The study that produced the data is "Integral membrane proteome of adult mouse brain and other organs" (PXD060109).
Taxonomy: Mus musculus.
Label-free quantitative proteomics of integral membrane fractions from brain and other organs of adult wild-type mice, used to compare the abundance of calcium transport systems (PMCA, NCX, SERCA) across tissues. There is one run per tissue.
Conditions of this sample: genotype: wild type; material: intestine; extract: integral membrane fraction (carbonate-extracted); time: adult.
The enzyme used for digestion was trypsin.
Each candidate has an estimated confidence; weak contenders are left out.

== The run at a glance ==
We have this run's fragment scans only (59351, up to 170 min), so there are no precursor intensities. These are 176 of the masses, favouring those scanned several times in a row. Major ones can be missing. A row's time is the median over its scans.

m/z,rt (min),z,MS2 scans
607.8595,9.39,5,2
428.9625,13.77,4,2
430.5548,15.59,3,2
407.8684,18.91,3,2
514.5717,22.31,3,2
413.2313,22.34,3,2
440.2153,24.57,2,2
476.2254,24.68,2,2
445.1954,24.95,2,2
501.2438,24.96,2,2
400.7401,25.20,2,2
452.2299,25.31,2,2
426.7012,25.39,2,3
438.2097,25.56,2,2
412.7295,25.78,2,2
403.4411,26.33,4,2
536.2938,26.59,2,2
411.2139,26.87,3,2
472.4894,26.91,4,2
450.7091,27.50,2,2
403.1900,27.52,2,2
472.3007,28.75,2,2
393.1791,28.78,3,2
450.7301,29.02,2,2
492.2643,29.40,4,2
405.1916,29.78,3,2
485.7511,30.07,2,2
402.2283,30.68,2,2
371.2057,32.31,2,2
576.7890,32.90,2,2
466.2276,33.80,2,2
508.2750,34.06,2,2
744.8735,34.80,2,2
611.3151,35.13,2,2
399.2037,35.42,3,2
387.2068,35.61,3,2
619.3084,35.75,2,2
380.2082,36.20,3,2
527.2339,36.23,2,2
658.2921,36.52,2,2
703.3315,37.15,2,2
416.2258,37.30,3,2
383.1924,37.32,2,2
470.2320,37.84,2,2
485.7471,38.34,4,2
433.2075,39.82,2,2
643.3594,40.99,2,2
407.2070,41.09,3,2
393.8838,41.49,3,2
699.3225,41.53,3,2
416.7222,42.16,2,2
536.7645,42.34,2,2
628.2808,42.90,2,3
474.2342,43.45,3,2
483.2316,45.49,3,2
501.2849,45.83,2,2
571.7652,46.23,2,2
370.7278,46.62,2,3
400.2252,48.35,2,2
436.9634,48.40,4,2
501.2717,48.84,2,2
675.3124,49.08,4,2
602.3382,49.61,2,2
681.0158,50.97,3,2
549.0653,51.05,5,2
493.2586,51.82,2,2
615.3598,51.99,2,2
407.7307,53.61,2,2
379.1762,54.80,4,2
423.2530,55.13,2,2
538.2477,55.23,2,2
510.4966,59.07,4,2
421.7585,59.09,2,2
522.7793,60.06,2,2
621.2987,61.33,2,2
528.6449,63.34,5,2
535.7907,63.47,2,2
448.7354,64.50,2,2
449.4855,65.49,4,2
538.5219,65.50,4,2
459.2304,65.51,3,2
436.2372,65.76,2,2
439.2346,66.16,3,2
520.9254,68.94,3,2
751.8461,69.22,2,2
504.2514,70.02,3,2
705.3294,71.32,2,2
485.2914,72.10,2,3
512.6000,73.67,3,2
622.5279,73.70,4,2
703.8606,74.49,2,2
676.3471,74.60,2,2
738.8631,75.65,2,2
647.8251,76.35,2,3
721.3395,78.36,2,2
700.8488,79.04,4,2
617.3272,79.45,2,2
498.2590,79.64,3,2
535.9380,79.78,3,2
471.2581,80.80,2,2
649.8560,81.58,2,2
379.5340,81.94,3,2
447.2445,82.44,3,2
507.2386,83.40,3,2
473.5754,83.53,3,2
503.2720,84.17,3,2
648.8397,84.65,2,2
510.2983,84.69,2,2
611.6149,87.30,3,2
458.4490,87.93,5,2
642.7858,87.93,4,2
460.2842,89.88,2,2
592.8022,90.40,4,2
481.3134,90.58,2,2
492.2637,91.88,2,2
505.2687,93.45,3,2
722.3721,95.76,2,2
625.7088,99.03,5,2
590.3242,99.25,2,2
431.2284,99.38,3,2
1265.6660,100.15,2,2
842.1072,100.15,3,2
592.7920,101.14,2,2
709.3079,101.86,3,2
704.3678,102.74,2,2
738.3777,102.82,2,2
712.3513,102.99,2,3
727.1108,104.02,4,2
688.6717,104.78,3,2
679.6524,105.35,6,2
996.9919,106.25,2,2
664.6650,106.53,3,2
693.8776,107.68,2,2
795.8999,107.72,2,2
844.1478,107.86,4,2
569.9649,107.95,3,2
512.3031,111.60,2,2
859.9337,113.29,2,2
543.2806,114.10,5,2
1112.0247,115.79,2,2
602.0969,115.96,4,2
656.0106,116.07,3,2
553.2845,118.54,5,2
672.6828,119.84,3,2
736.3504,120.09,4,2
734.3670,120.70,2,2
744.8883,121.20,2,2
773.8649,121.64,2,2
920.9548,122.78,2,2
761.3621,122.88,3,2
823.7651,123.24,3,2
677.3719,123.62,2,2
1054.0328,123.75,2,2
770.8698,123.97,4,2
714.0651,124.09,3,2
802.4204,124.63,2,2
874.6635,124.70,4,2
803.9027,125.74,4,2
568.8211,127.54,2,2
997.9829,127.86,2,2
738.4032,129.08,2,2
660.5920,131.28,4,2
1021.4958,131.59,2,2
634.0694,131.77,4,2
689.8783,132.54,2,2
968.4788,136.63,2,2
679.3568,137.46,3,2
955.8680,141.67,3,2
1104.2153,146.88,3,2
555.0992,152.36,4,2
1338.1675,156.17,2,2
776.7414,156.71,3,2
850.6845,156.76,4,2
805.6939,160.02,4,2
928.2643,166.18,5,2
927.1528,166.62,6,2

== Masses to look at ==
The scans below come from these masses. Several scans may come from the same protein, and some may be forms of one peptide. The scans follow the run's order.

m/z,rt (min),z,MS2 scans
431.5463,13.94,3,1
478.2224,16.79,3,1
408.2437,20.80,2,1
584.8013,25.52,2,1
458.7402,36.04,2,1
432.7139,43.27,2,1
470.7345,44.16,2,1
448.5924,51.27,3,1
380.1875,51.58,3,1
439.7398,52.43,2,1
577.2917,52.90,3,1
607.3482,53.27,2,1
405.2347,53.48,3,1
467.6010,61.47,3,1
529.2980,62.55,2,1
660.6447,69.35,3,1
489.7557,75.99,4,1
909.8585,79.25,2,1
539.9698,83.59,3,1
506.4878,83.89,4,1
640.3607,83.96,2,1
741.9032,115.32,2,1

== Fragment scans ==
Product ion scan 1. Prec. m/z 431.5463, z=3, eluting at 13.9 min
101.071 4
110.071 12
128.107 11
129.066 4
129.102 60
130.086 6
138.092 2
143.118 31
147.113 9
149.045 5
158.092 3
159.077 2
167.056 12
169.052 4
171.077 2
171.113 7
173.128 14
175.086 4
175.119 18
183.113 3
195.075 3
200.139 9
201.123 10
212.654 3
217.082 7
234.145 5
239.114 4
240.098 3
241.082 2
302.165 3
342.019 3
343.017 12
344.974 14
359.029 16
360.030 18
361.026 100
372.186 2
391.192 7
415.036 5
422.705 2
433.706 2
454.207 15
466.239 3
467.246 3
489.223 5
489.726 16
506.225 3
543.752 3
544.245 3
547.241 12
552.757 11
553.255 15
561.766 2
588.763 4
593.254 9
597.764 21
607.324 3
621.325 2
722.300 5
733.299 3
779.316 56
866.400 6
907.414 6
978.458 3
Sequence: AVQQSGDKNMSK
Confidence: fairly high, 90%
Lower-ranked matches: nothing close
From: UPF0729 protein C18orf32 homolog (Q91WE4)
Fragment assignments: 147.113 y1, 234.145 y2, 607.324 y5, 866.400 y8, 433.706 y8++, 561.766 y10++, 171.113 b2, 129.102 y1-H2O, 130.086 y1-NH3, 489.223 y9-NH3++, 552.757 y10-H2O++, 553.255 y10-NH3++, 143.118 a2, 101.071 imm Q
Likely co-fragmented peptide: VTDAKGESDTDR [z=3] - 175.119 y1, 201.123 b2, 391.192 y3, 593.254 y5, 722.300 y6, 779.316 y7, 907.414 y8

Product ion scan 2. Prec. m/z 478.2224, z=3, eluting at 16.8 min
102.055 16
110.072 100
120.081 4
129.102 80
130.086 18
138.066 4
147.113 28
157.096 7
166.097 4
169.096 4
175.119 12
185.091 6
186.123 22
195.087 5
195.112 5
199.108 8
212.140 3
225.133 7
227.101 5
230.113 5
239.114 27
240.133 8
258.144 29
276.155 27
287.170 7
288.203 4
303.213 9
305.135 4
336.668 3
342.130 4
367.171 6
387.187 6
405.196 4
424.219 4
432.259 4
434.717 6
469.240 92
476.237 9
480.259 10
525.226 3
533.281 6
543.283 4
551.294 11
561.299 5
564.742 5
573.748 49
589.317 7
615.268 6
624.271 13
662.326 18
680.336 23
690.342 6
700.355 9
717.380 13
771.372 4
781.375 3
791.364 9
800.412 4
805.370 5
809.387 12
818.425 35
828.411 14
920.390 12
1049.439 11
Sequence: GKTPEDDEEEKR
Confidence: high, 99%
Lower-ranked matches: nothing close
From: Mitochondrial inner membrane m-AAA protease component paraplegin (Spg7, Q3ULF4)
Fragment assignments: 175.119 y1, 303.213 y2, 432.259 y3, 561.299 y4, 690.342 y5, 805.370 y6, 920.390 y7, 1049.439 y8, 525.226 y8++, 573.748 y9++, 624.271 y10++, 186.123 b2, 287.170 b3, 543.283 y4-H2O, 336.668 y5-H2O++, 564.742 y9-H2O++, 615.268 y10-H2O++, 169.096 b2-NH3, 342.130 internal PED, 387.187 internal EEK, 102.055 imm E
Likely co-fragmented peptide: HTQLAEEK [z=2] - 147.113 y1, 239.114 b2, 276.155 y2, 367.171 b3, 405.196 y3, 476.237 y4, 480.259 b4, 551.294 b5, 589.317 y5, 680.336 b6, 717.380 y6, 818.425 y7

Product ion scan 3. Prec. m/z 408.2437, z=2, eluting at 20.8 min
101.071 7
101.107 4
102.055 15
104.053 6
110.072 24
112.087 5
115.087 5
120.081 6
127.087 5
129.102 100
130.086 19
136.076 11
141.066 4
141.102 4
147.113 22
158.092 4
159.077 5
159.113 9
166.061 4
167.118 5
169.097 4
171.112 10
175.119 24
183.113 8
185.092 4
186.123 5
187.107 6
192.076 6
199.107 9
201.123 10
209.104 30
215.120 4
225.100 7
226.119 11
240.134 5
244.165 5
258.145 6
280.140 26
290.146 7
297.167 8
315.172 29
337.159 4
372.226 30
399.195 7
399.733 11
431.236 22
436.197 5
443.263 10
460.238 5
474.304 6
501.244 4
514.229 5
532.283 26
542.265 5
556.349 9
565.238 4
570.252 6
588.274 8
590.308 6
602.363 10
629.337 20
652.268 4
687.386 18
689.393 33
Sequence: KMIAPQK
Confidence: high, 99%
Lower-ranked matches: nothing close
From: Mitochondrial inner membrane m-AAA protease component paraplegin (Spg7, Q3ULF4)
Fragment assignments: 147.113 y1, 372.226 y3, 443.263 y4, 556.349 y5, 687.386 y6, 129.102 y1-H2O, 130.086 y1-NH3, 258.145 y2-NH3, 101.107 a1, 399.733 precursor-NH3++, 101.071 imm Q, 104.053 imm M

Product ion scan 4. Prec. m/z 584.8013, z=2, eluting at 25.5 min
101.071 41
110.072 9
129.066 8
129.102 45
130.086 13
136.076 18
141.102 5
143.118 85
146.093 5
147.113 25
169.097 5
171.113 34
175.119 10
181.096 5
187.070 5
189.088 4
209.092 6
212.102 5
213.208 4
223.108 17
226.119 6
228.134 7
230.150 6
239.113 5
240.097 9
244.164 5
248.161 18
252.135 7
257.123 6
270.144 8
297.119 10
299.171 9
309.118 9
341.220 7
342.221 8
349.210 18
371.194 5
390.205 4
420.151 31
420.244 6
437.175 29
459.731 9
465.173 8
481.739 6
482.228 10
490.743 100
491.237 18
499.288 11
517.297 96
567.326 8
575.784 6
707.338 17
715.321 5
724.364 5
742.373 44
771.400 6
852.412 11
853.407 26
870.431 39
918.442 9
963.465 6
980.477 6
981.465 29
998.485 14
Sequence: AVQQN(-17.03)GAPATTK
Confidence: medium, 70%
Lower-ranked matches: nothing close
From: Very long chain fatty acid elongase 1 (Elovl1, Q9JLJ5), if the peptide is right
Fragment assignments: 147.113 y1, 248.161 y2, 349.210 y3, 420.244 y4, 517.297 y5, 742.373 y8, 870.431 y9, 998.485 y10, 171.113 b2, 299.171 b3, 129.102 y1-H2O, 130.086 y1-NH3, 230.150 y2-H2O, 499.288 y5-H2O, 724.364 y8-H2O, 853.407 y9-NH3, 980.477 y10-H2O, 981.465 y10-NH3, 490.743 y10-H2O++, 491.237 y10-NH3++, 143.118 a2, 129.066 internal GA, 141.102 internal AP-CO, 169.097 internal AP, 226.119 internal GAP, 228.134 internal VQ, 252.135 internal PAT-H2O, 257.123 internal QQ, 270.144 internal PAT, 371.194 internal PATT, 101.071 imm Q

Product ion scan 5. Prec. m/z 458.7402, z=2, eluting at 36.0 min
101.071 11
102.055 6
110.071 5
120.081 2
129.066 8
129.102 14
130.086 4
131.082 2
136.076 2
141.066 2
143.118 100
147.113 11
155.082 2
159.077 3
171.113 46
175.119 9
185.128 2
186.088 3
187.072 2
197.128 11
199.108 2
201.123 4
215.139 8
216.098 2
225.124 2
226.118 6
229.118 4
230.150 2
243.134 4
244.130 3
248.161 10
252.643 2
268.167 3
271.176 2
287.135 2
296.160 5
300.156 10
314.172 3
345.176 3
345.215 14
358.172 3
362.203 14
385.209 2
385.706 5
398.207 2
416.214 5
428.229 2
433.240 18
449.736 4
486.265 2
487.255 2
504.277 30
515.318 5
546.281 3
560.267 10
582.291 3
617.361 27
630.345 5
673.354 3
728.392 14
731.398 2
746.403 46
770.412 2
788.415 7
Sequence: GAGTN(+0.98)GLPTK
Confidence: high, 99%
Lower-ranked matches: nothing close
From: UPF0729 protein C18orf32 homolog (Q91WE4)
Fragment assignments: 147.113 y1, 248.161 y2, 345.215 y3, 515.318 y5, 630.345 y6, 731.398 y7, 788.415 y8, 129.066 b2, 186.088 b3, 287.135 b4, 129.102 y1-H2O, 130.086 y1-NH3, 230.150 y2-H2O, 770.412 y8-H2O, 385.706 y8-H2O++, 101.071 a2, 449.736 precursor-H2O++

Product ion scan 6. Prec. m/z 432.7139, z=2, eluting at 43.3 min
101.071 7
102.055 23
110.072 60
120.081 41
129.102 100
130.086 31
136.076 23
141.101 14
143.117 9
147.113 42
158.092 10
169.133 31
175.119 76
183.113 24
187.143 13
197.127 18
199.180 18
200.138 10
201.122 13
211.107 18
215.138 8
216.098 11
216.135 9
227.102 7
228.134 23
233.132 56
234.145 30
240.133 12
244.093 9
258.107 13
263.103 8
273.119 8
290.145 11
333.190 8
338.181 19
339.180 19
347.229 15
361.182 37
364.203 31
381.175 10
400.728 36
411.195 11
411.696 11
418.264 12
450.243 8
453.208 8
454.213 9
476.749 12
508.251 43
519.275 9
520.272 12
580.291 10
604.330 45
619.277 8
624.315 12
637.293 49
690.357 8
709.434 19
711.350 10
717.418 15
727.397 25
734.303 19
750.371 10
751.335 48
Sequence: LNEFADR
Confidence: high, 99%
Lower-ranked matches: nothing close
From: Sodium channel protein type 7 subunit alpha (Scn7a, B1AYL1)
Fragment assignments: 175.119 y1, 290.145 y2, 361.182 y3, 508.251 y4, 637.293 y5, 751.335 y6, 228.134 b2, 158.092 y1-NH3, 273.119 y2-NH3, 619.277 y5-H2O, 734.303 y6-NH3, 211.107 b2-NH3, 200.138 a2, 102.055 imm E, 120.081 imm F

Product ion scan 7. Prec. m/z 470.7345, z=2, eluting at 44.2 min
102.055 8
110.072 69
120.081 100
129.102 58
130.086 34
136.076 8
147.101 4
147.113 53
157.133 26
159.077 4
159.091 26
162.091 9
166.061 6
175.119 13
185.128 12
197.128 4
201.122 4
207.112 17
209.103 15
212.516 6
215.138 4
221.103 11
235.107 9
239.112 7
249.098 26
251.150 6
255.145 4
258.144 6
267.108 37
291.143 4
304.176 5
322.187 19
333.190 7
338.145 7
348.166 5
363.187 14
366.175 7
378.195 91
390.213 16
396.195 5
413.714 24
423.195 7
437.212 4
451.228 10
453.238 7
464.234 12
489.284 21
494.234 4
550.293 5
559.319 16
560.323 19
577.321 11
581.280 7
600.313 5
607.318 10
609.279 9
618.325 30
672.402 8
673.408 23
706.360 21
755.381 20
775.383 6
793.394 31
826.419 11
Sequence: FSELTSEK
Confidence: high, 99%
Lower-ranked matches: nothing close
From: T-complex protein 1 subunit epsilon (Cct5, P80316)
Fragment assignments: 147.113 y1, 363.187 y3, 464.234 y4, 577.321 y5, 706.360 y6, 793.394 y7, 235.107 b2, 129.102 y1-H2O, 130.086 y1-NH3, 258.144 y2-H2O, 775.383 y7-H2O, 207.112 a2, 102.055 imm E, 120.081 imm F
Likely co-fragmented peptide: LAHEVGWK [z=2] - 185.128 b2, 322.187 b3, 333.190 y2, 390.213 y3, 451.228 b4, 489.284 y4, 550.293 b5, 607.318 b6, 618.325 y5, 755.381 y6, 826.419 y7

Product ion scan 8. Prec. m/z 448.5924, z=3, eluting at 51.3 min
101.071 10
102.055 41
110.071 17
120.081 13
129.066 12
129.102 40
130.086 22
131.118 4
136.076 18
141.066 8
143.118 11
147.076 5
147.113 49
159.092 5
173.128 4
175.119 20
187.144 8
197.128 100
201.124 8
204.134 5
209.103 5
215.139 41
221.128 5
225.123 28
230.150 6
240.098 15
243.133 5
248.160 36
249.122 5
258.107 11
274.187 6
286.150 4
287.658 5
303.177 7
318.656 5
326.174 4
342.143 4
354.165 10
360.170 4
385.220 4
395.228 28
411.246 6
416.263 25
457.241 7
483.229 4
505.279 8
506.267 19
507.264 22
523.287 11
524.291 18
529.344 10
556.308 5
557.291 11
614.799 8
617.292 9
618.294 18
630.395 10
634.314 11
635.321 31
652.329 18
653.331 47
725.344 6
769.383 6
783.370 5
Sequence: KQEAVSATIIQR
Confidence: fairly high, 90%
Lower-ranked matches: nothing close
From: Sodium channel protein type 7 subunit alpha (Scn7a, B1AYL1)
Fragment assignments: 175.119 y1, 303.177 y2, 416.263 y3, 529.344 y4, 630.395 y5, 457.241 b4, 556.308 b5, 286.150 y2-NH3, 120.081 b2-H2O++, 101.071 imm Q, 102.055 imm E

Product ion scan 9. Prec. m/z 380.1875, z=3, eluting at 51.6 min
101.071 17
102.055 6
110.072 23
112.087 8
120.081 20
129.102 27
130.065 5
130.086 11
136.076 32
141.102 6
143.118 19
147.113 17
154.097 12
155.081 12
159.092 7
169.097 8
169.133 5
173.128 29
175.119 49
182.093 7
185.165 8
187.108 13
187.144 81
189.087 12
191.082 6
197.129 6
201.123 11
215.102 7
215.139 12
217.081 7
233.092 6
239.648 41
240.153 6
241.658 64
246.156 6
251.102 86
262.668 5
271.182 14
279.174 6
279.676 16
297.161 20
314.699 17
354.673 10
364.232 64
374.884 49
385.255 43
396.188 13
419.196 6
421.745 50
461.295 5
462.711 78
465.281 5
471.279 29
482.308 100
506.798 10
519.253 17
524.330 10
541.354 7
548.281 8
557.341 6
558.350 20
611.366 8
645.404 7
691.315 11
Sequence: TLSEDDFRR
Confidence: high, 99%
Lower-ranked matches: nothing close
From: Sodium channel protein type 7 subunit alpha (Scn7a, B1AYL1)
Fragment assignments: 175.119 y1, 239.648 y3++, 297.161 y4++, 354.673 y5++, 419.196 y6++, 462.711 y7++, 519.253 y8++, 215.139 b2, 691.315 y5-NH3, 197.129 b2-H2O, 187.144 a2, 102.055 imm E, 112.087 imm R-NH3, 120.081 imm F

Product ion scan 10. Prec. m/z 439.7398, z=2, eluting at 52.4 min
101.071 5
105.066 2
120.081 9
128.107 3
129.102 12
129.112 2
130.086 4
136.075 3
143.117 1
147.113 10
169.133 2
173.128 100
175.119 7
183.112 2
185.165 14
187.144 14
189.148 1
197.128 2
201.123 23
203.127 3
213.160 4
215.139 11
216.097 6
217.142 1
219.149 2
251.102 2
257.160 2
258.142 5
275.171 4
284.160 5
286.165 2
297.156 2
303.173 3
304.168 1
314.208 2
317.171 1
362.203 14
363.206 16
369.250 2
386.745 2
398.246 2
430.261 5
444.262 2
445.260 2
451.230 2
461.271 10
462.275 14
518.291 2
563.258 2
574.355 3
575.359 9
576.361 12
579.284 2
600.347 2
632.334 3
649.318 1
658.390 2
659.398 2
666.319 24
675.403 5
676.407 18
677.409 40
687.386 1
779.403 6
Sequence: VLSQFER
Confidence: fairly high, 90%
Lower-ranked matches: nothing close
From: Sodium channel protein type 7 subunit alpha (Scn7a, B1AYL1)
Fragment assignments: 175.119 y1, 451.230 y3, 579.284 y4, 666.319 y5, 779.403 y6, 213.160 b2, 185.165 a2, 101.071 imm Q, 120.081 imm F, 129.112 imm R

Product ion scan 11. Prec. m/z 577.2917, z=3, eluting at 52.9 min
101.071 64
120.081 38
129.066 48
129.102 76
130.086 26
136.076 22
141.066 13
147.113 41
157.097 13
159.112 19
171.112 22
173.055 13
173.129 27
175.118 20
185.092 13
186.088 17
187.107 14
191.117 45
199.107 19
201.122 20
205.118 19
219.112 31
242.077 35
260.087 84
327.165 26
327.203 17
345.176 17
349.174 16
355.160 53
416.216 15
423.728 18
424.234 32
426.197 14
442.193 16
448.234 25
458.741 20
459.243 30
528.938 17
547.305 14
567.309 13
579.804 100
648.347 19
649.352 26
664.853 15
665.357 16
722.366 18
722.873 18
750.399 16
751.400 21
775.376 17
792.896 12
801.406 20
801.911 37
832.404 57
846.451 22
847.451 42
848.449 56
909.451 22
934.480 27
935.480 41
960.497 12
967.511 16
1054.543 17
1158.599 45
Relative to scan 5, this peptide measures about 813.39 Da heavier. The peaks in common include that scan's b2, b3 and y1. Shifted by that mass: that scan's y3 to 1158.599 (y11 here).
Sequence: GAGTN(+0.98)GLPTKGPTEVSDK
Confidence: high, 98%
Lower-ranked matches: nothing close
From: UPF0729 protein C18orf32 homolog (Q91WE4)
Fragment assignments: 147.113 y1, 349.174 y3, 448.234 y4, 775.376 y7, 832.404 y8, 960.497 y9, 1158.599 y11, 579.804 y11++, 664.853 y13++, 722.366 y14++, 801.406 y16++, 129.066 b2, 186.088 b3, 129.102 y1-H2O, 130.086 y1-NH3, 792.896 y16-NH3++, 101.071 a2, 327.203 internal PTK, 665.357 y13++ isotope, 722.873 y14++ isotope, 801.911 y16++ isotope

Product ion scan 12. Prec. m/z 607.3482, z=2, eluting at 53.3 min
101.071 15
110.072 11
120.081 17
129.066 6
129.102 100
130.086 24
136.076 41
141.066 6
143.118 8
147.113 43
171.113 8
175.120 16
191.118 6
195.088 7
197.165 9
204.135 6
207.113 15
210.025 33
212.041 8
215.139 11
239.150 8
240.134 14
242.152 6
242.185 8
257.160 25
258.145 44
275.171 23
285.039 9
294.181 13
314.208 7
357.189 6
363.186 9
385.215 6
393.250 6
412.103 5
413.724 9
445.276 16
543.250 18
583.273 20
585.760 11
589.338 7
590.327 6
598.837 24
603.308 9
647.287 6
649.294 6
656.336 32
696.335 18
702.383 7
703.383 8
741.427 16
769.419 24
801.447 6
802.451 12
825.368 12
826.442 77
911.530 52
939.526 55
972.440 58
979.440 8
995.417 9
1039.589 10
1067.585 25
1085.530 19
Sequence: RAEGEIIGIQK
Confidence: high, 99%
Lower-ranked matches: nothing close
From: Transmembrane protein 45B (Tmem45b, Q8VCZ2)
Fragment assignments: 147.113 y1, 275.171 y2, 445.276 y4, 357.189 b3, 543.250 b5, 656.336 b6, 769.419 b7, 385.215 b7++, 826.442 b8, 413.724 b8++, 939.526 b9, 1067.585 b10, 129.102 y1-H2O, 130.086 y1-NH3, 257.160 y2-H2O, 258.145 y2-NH3, 741.427 a7, 911.530 a9, 1039.589 a10, 598.837 precursor-NH3++, 101.071 imm Q

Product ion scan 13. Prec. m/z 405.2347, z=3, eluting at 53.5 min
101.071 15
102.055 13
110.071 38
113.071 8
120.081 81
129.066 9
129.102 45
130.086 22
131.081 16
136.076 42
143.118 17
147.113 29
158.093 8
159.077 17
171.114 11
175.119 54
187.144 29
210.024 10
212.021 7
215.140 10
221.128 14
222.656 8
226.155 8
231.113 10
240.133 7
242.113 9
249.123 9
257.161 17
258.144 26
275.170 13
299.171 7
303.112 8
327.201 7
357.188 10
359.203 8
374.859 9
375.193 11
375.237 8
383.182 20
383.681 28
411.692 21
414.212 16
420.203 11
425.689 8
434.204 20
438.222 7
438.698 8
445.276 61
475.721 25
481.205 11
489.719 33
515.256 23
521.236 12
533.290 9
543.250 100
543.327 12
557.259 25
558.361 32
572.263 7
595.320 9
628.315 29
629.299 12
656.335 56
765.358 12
The same neutral mass as scan 12, in a different charge state and at about the same time. The peaks in common include scan 12's b3, b5, b6, y1, y2 and y4.
Sequence: RAEGEIIGIQK
Confidence: high, 99%
Lower-ranked matches: nothing close
From: Transmembrane protein 45B (Tmem45b, Q8VCZ2)
Fragment assignments: 147.113 y1, 275.170 y2, 445.276 y4, 558.361 y5, 357.188 b3, 414.212 b4, 543.250 b5, 656.335 b6, 129.102 y1-H2O, 130.086 y1-NH3, 257.161 y2-H2O, 258.144 y2-NH3, 515.256 a5, 299.171 internal GIQ, 101.071 imm Q, 102.055 imm E

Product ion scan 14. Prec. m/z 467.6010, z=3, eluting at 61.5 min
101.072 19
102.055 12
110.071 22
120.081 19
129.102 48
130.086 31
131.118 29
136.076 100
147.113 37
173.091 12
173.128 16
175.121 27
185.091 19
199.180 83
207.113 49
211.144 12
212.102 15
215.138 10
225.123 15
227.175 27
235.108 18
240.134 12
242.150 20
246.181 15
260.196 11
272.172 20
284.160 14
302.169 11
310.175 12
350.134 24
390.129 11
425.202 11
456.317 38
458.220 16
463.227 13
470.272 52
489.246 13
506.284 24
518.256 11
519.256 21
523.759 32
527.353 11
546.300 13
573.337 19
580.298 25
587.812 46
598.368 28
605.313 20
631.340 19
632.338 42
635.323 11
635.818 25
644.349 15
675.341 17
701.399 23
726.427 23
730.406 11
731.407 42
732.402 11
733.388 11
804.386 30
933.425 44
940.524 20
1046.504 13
Sequence: LLYADVQKPTPR
Confidence: high, 99%
Lower-ranked matches: nothing close
From: Sodium channel protein type 7 subunit alpha (Scn7a, B1AYL1)
Fragment assignments: 175.121 y1, 272.172 y2, 470.272 y4, 598.368 y5, 726.427 y6, 940.524 y8, 506.284 y9++, 587.812 y10++, 644.349 y11++, 227.175 b2, 199.180 a2, 350.134 internal YAD, 101.072 imm Q, 136.076 imm Y

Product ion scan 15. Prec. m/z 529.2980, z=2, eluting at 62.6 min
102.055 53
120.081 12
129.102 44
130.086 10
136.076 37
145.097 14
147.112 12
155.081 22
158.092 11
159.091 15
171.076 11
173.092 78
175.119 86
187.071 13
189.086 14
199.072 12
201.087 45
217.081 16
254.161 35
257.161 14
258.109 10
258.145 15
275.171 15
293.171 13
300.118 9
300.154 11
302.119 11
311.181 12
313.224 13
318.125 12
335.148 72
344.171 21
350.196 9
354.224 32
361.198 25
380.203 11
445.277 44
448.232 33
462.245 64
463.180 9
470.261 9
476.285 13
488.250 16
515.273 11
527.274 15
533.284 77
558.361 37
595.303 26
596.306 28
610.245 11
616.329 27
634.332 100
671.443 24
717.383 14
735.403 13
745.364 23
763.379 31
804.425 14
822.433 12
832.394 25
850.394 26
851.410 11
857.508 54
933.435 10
Relative to scan 12, this peptide measures about 156.10 Da lighter. The peaks in common include scan 12's y1, y2 and y4. Moved by the same mass: scan 12's b3 to 201.087 (b2 here).
Sequence: AEGEIIGIQK
Confidence: high, 99%
Lower-ranked matches: nothing close
From: Transmembrane protein 45B (Tmem45b, Q8VCZ2)
Fragment assignments: 147.112 y1, 275.171 y2, 445.277 y4, 558.361 y5, 671.443 y6, 857.508 y8, 201.087 b2, 258.109 b3, 129.102 y1-H2O, 130.086 y1-NH3, 257.161 y2-H2O, 258.145 y2-NH3, 595.303 b6-H2O, 173.092 a2, 300.154 internal GEI, 102.055 imm E

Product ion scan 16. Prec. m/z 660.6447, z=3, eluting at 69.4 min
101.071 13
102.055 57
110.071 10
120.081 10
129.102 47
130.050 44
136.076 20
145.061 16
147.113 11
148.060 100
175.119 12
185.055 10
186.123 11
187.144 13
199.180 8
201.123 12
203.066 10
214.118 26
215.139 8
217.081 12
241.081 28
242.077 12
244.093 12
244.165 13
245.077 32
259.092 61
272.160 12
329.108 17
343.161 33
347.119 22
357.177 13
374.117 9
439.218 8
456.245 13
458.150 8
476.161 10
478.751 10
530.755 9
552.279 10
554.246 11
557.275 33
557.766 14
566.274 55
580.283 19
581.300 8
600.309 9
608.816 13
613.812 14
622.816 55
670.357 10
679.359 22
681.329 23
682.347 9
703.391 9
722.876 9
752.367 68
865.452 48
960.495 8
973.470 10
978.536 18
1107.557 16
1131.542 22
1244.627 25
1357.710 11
Sequence: LKSDHTYQSALLSGSDEE
Confidence: high, 98%
Lower-ranked matches: nothing close
From: Transmembrane protein 45B (Tmem45b, Q8VCZ2)
Fragment assignments: 148.060 y1, 581.300 b5, 682.347 b6, 973.470 b8, 530.755 b9++, 1131.542 b10, 566.274 b10++, 1244.627 b11, 622.816 b11++, 1357.710 b12, 679.359 b12++, 722.876 b13++, 130.050 y1-H2O, 259.092 y2-H2O, 374.117 y3-H2O, 557.766 b10-NH3++, 613.812 b11-H2O++, 670.357 b12-H2O++, 145.061 internal SG, 185.055 internal SD-H2O, 201.123 internal LS, 203.066 internal SD, 217.081 internal DE-CO, 245.077 internal DE, 272.160 internal SAL, 347.119 internal SGSD, 101.071 imm Q, 102.055 imm E, 110.071 imm H, 136.076 imm Y

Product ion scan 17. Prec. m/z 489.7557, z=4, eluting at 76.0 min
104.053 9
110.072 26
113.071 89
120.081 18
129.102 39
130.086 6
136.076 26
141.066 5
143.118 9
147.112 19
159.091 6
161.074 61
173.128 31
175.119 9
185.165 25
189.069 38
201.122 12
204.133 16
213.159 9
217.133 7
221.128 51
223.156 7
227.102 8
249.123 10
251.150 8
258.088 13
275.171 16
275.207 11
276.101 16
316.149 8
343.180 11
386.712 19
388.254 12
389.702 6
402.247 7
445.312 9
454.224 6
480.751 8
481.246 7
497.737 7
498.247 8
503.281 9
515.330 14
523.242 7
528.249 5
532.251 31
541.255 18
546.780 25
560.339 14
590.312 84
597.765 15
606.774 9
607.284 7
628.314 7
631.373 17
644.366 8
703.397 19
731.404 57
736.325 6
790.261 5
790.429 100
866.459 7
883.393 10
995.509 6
Sequence: HLNLEYHSSMIADAVKK
Confidence: high, 99%
Lower-ranked matches: nothing close
From: Isocitrate dehydrogenase [NAD] subunit, mitochondrial (Idh3b, Q91VA7)
Fragment assignments: 147.112 y1, 275.207 y2, 445.312 y4, 223.156 y4++, 560.339 y5, 631.373 y6, 251.150 b2, 454.224 b7++, 497.737 b8++, 541.255 b9++, 606.774 b10++, 528.249 b14+++, 129.102 y1-H2O, 130.086 y1-NH3, 532.251 b9-H2O++, 597.765 b10-H2O++, 104.053 imm M, 110.072 imm H, 136.076 imm Y
Likely co-fragmented peptide: GMSISDLAGK [z=2] - 189.069 b2, 204.133 y2, 275.171 y3, 276.101 b3, 388.254 y4, 503.281 y5, 590.312 y6, 703.397 y7, 790.429 y8

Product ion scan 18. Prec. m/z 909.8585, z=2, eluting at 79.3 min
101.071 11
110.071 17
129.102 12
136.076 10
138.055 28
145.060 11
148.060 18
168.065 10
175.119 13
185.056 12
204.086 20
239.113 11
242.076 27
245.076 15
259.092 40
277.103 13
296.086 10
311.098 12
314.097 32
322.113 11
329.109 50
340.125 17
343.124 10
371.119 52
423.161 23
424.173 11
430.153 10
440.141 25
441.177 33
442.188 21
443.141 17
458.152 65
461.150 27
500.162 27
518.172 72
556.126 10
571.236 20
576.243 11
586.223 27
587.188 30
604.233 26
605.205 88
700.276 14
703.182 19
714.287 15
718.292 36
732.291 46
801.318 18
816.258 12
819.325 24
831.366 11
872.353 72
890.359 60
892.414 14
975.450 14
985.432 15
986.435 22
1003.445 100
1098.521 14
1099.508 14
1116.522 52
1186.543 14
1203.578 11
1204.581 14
Sequence: SDHTYQSALLSGS(+79.97)DEE
Confidence: fairly high, 95%
Lower-ranked matches: nothing close
From: Transmembrane protein 45B (Tmem45b, Q8VCZ2)
Fragment assignments: 148.060 y1, 277.103 y2, 703.182 y6, 816.258 y7, 340.125 b3, 441.177 b4, 604.233 b5, 732.291 b6, 819.325 b7, 890.359 b8, 1003.445 b9, 1116.522 b10, 1203.578 b11, 714.287 b13++, 259.092 y2-H2O, 461.150 y4-H3PO4, 518.172 y5-H3PO4, 605.205 y6-H3PO4, 718.292 y7-H3PO4, 831.366 y8-H3PO4, 185.056 b2-H2O, 322.113 b3-H2O, 423.161 b4-H2O, 586.223 b5-H2O, 801.318 b7-H2O, 872.353 b8-H2O, 985.432 b9-H2O, 1098.521 b10-H2O, 1099.508 b10-NH3, 1186.543 b11-NH3, 576.243 a5, 975.450 a9, 145.060 internal SG, 239.113 internal HT, 245.076 internal DE, 101.071 imm Q, 110.071 imm H, 136.076 imm Y, 1204.581 b11 isotope

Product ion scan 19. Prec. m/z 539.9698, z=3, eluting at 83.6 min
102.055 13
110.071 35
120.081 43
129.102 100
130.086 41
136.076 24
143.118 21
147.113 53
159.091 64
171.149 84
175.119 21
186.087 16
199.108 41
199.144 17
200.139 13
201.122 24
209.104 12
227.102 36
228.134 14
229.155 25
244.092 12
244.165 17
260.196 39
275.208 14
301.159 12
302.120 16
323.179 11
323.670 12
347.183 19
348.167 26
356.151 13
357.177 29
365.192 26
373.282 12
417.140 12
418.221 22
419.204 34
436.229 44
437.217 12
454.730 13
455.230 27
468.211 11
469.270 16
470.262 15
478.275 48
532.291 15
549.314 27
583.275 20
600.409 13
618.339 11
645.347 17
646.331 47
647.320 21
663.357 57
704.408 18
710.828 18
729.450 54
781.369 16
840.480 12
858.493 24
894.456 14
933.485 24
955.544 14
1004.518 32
Sequence: QVHALNPEENLIIK
Confidence: high, 99%
Lower-ranked matches: nothing close
From: DNA damage-regulated autophagy modulator protein 2 (Dram2, Q9CR48)
Fragment assignments: 147.113 y1, 260.196 y2, 373.282 y3, 600.409 y5, 729.450 y6, 858.493 y7, 955.544 y8, 478.275 y8++, 228.134 b2, 365.192 b3, 436.229 b4, 549.314 b5, 663.357 b6, 129.102 y1-H2O, 130.086 y1-NH3, 840.480 y7-H2O, 469.270 y8-H2O++, 347.183 b3-H2O, 348.167 b3-NH3, 418.221 b4-H2O, 419.204 b4-NH3, 532.291 b5-NH3, 645.347 b6-H2O, 646.331 b6-NH3, 323.179 b6-H2O++, 323.670 b6-NH3++, 200.139 a2, 199.108 internal PE-CO, 209.104 internal HA, 227.102 internal PE, 244.092 internal EN, 357.177 internal ENL, 470.262 internal ENLI, 583.275 internal PEENL, 102.055 imm E, 110.071 imm H

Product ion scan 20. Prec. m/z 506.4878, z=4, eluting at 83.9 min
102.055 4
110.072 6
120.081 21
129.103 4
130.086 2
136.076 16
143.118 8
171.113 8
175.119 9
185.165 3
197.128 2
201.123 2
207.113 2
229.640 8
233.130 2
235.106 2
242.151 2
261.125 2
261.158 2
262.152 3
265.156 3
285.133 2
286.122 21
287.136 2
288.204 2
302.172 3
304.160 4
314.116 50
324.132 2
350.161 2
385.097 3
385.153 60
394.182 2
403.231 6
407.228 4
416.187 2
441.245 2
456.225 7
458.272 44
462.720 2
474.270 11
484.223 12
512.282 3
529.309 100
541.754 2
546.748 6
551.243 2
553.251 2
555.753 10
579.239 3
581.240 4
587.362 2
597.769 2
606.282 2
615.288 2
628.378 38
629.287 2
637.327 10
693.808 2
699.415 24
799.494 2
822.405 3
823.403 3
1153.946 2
Sequence: EGHTSVHTFNFEYAVER
Confidence: high, 99%
Lower-ranked matches: nothing close
From: Mitochondrial inner membrane m-AAA protease component paraplegin (Spg7, Q3ULF4)
Fragment assignments: 175.119 y1, 304.160 y2, 403.231 y3, 474.270 y4, 637.327 y5, 324.132 b3, 555.753 b10++, 629.287 b11++, 693.808 b12++, 287.136 y2-NH3, 416.187 b8-H2O++, 546.748 b10-H2O++, 102.055 a1, 110.072 imm H, 120.081 imm F, 136.076 imm Y

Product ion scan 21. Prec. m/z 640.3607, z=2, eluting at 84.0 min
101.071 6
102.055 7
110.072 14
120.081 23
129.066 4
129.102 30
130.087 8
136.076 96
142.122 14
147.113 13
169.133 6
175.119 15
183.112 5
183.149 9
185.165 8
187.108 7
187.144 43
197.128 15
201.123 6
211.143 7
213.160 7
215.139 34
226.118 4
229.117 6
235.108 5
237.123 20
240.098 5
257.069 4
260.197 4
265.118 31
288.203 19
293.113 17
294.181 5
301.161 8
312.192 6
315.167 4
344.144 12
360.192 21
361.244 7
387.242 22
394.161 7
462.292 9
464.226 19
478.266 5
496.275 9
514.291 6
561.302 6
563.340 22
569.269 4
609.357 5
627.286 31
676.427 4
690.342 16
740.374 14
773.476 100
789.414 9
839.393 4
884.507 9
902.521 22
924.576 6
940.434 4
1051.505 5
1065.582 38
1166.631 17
Sequence: ITYEPITTTLK
Confidence: high, 99%
Lower-ranked matches: nothing close
From: Sodium channel protein type 7 subunit alpha (Scn7a, B1AYL1)
Fragment assignments: 147.113 y1, 260.197 y2, 361.244 y3, 462.292 y4, 563.340 y5, 676.427 y6, 773.476 y7, 387.242 y7++, 902.521 y8, 1065.582 y9, 1166.631 y10, 215.139 b2, 129.102 y1-H2O, 130.087 y1-NH3, 884.507 y8-H2O, 197.128 b2-H2O, 360.192 b3-H2O, 187.144 a2, 183.149 internal PI-CO, 211.143 internal PI, 237.123 internal TY-CO, 265.118 internal TY, 293.113 internal YE, 294.181 internal PIT-H2O, 312.192 internal PIT, 394.161 internal TYE, 102.055 imm E, 136.076 imm Y
Likely co-fragmented peptide: LDDFVETGDIR [z=2] - 175.119 y1, 229.117 b2, 288.203 y2, 344.144 b3, 561.302 y5, 690.342 y6, 789.414 y7, 1051.505 y9

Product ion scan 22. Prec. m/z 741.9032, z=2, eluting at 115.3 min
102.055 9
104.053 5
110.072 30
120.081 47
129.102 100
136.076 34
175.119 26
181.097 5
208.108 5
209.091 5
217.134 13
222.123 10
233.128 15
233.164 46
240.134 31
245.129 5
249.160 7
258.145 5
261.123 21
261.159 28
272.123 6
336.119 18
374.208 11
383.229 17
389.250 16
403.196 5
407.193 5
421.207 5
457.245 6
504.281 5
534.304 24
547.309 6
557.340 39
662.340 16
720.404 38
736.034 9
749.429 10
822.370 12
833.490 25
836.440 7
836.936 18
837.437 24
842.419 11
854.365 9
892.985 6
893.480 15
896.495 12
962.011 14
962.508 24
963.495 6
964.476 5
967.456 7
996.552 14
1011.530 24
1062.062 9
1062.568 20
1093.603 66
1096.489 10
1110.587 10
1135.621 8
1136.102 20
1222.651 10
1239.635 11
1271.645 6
Sequence: FLEPYIYPVVSR
Confidence: high, 99%
Lower-ranked matches: nothing close
From: UPF0729 protein C18orf32 homolog (Q91WE4)
Fragment assignments: 175.119 y1, 557.340 y5, 720.404 y6, 833.490 y7, 996.552 y8, 1093.603 y9, 547.309 y9++, 1222.651 y10, 261.159 b2, 233.164 a2, 374.208 internal PYI, 383.229 internal PVVS, 102.055 imm E, 120.081 imm F, 136.076 imm Y

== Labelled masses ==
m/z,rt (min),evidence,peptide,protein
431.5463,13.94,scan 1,AVQQSGDKNMSK,UPF0729 protein C18orf32 homolog (Q91WE4)
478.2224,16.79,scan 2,GKTPEDDEEEKR,Spg7
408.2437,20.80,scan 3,KMIAPQK,Spg7
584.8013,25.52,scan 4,AVQQN(-17.03)GAPATTK (uncertain),"Elovl1, if the peptide is right"
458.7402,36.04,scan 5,GAGTN(+0.98)GLPTK,UPF0729 protein C18orf32 homolog (Q91WE4)
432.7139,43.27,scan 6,LNEFADR,Scn7a
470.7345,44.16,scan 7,FSELTSEK,Cct5
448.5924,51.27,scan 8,KQEAVSATIIQR,Scn7a
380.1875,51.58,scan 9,TLSEDDFRR,Scn7a
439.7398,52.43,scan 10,VLSQFER,Scn7a
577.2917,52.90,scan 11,GAGTN(+0.98)GLPTKGPTEVSDK,UPF0729 protein C18orf32 homolog (Q91WE4)
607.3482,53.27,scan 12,RAEGEIIGIQK,Tmem45b
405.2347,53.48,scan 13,RAEGEIIGIQK,Tmem45b
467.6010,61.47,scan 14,LLYADVQKPTPR,Scn7a
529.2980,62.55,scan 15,AEGEIIGIQK,Tmem45b
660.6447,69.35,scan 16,LKSDHTYQSALLSGSDEE,Tmem45b
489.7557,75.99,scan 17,HLNLEYHSSMIADAVKK,Idh3b
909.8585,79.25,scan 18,SDHTYQSALLSGS(+79.97)DEE,Tmem45b
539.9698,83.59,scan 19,QVHALNPEENLIIK,Dram2
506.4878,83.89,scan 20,EGHTSVHTFNFEYAVER,Spg7
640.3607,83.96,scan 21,ITYEPITTTLK,Scn7a
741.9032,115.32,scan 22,FLEPYIYPVVSR,UPF0729 protein C18orf32 homolog (Q91WE4)

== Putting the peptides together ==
- Scans 1, 5, 11 and 22: 4 peptides of UPF0729 protein C18orf32 homolog (Q91WE4). These scans cover residues 19-30, 36-47 and 52-69 of its 72 residues.
- Scans 2, 3 and 20: 3 peptides of Mitochondrial inner membrane m-AAA protease component paraplegin (Spg7, Q3ULF4). These scans cover residues 118-129, 535-551 and 756-762 of its 781 residues.
- Scans 6, 8, 9, 10, 14 and 21: 6 peptides of Sodium channel protein type 7 subunit alpha (Scn7a, B1AYL1). These scans cover residues 495-501, 1037-1043, 1224-1235, 1509-1517, 1611-1621 and 1623-1634 of its 1681 residues.
- Scans 12, 13, 15, 16 and 18: 4 peptides of Transmembrane protein 45B (Tmem45b, Q8VCZ2). These scans cover residues 250-278 of its 278 residues.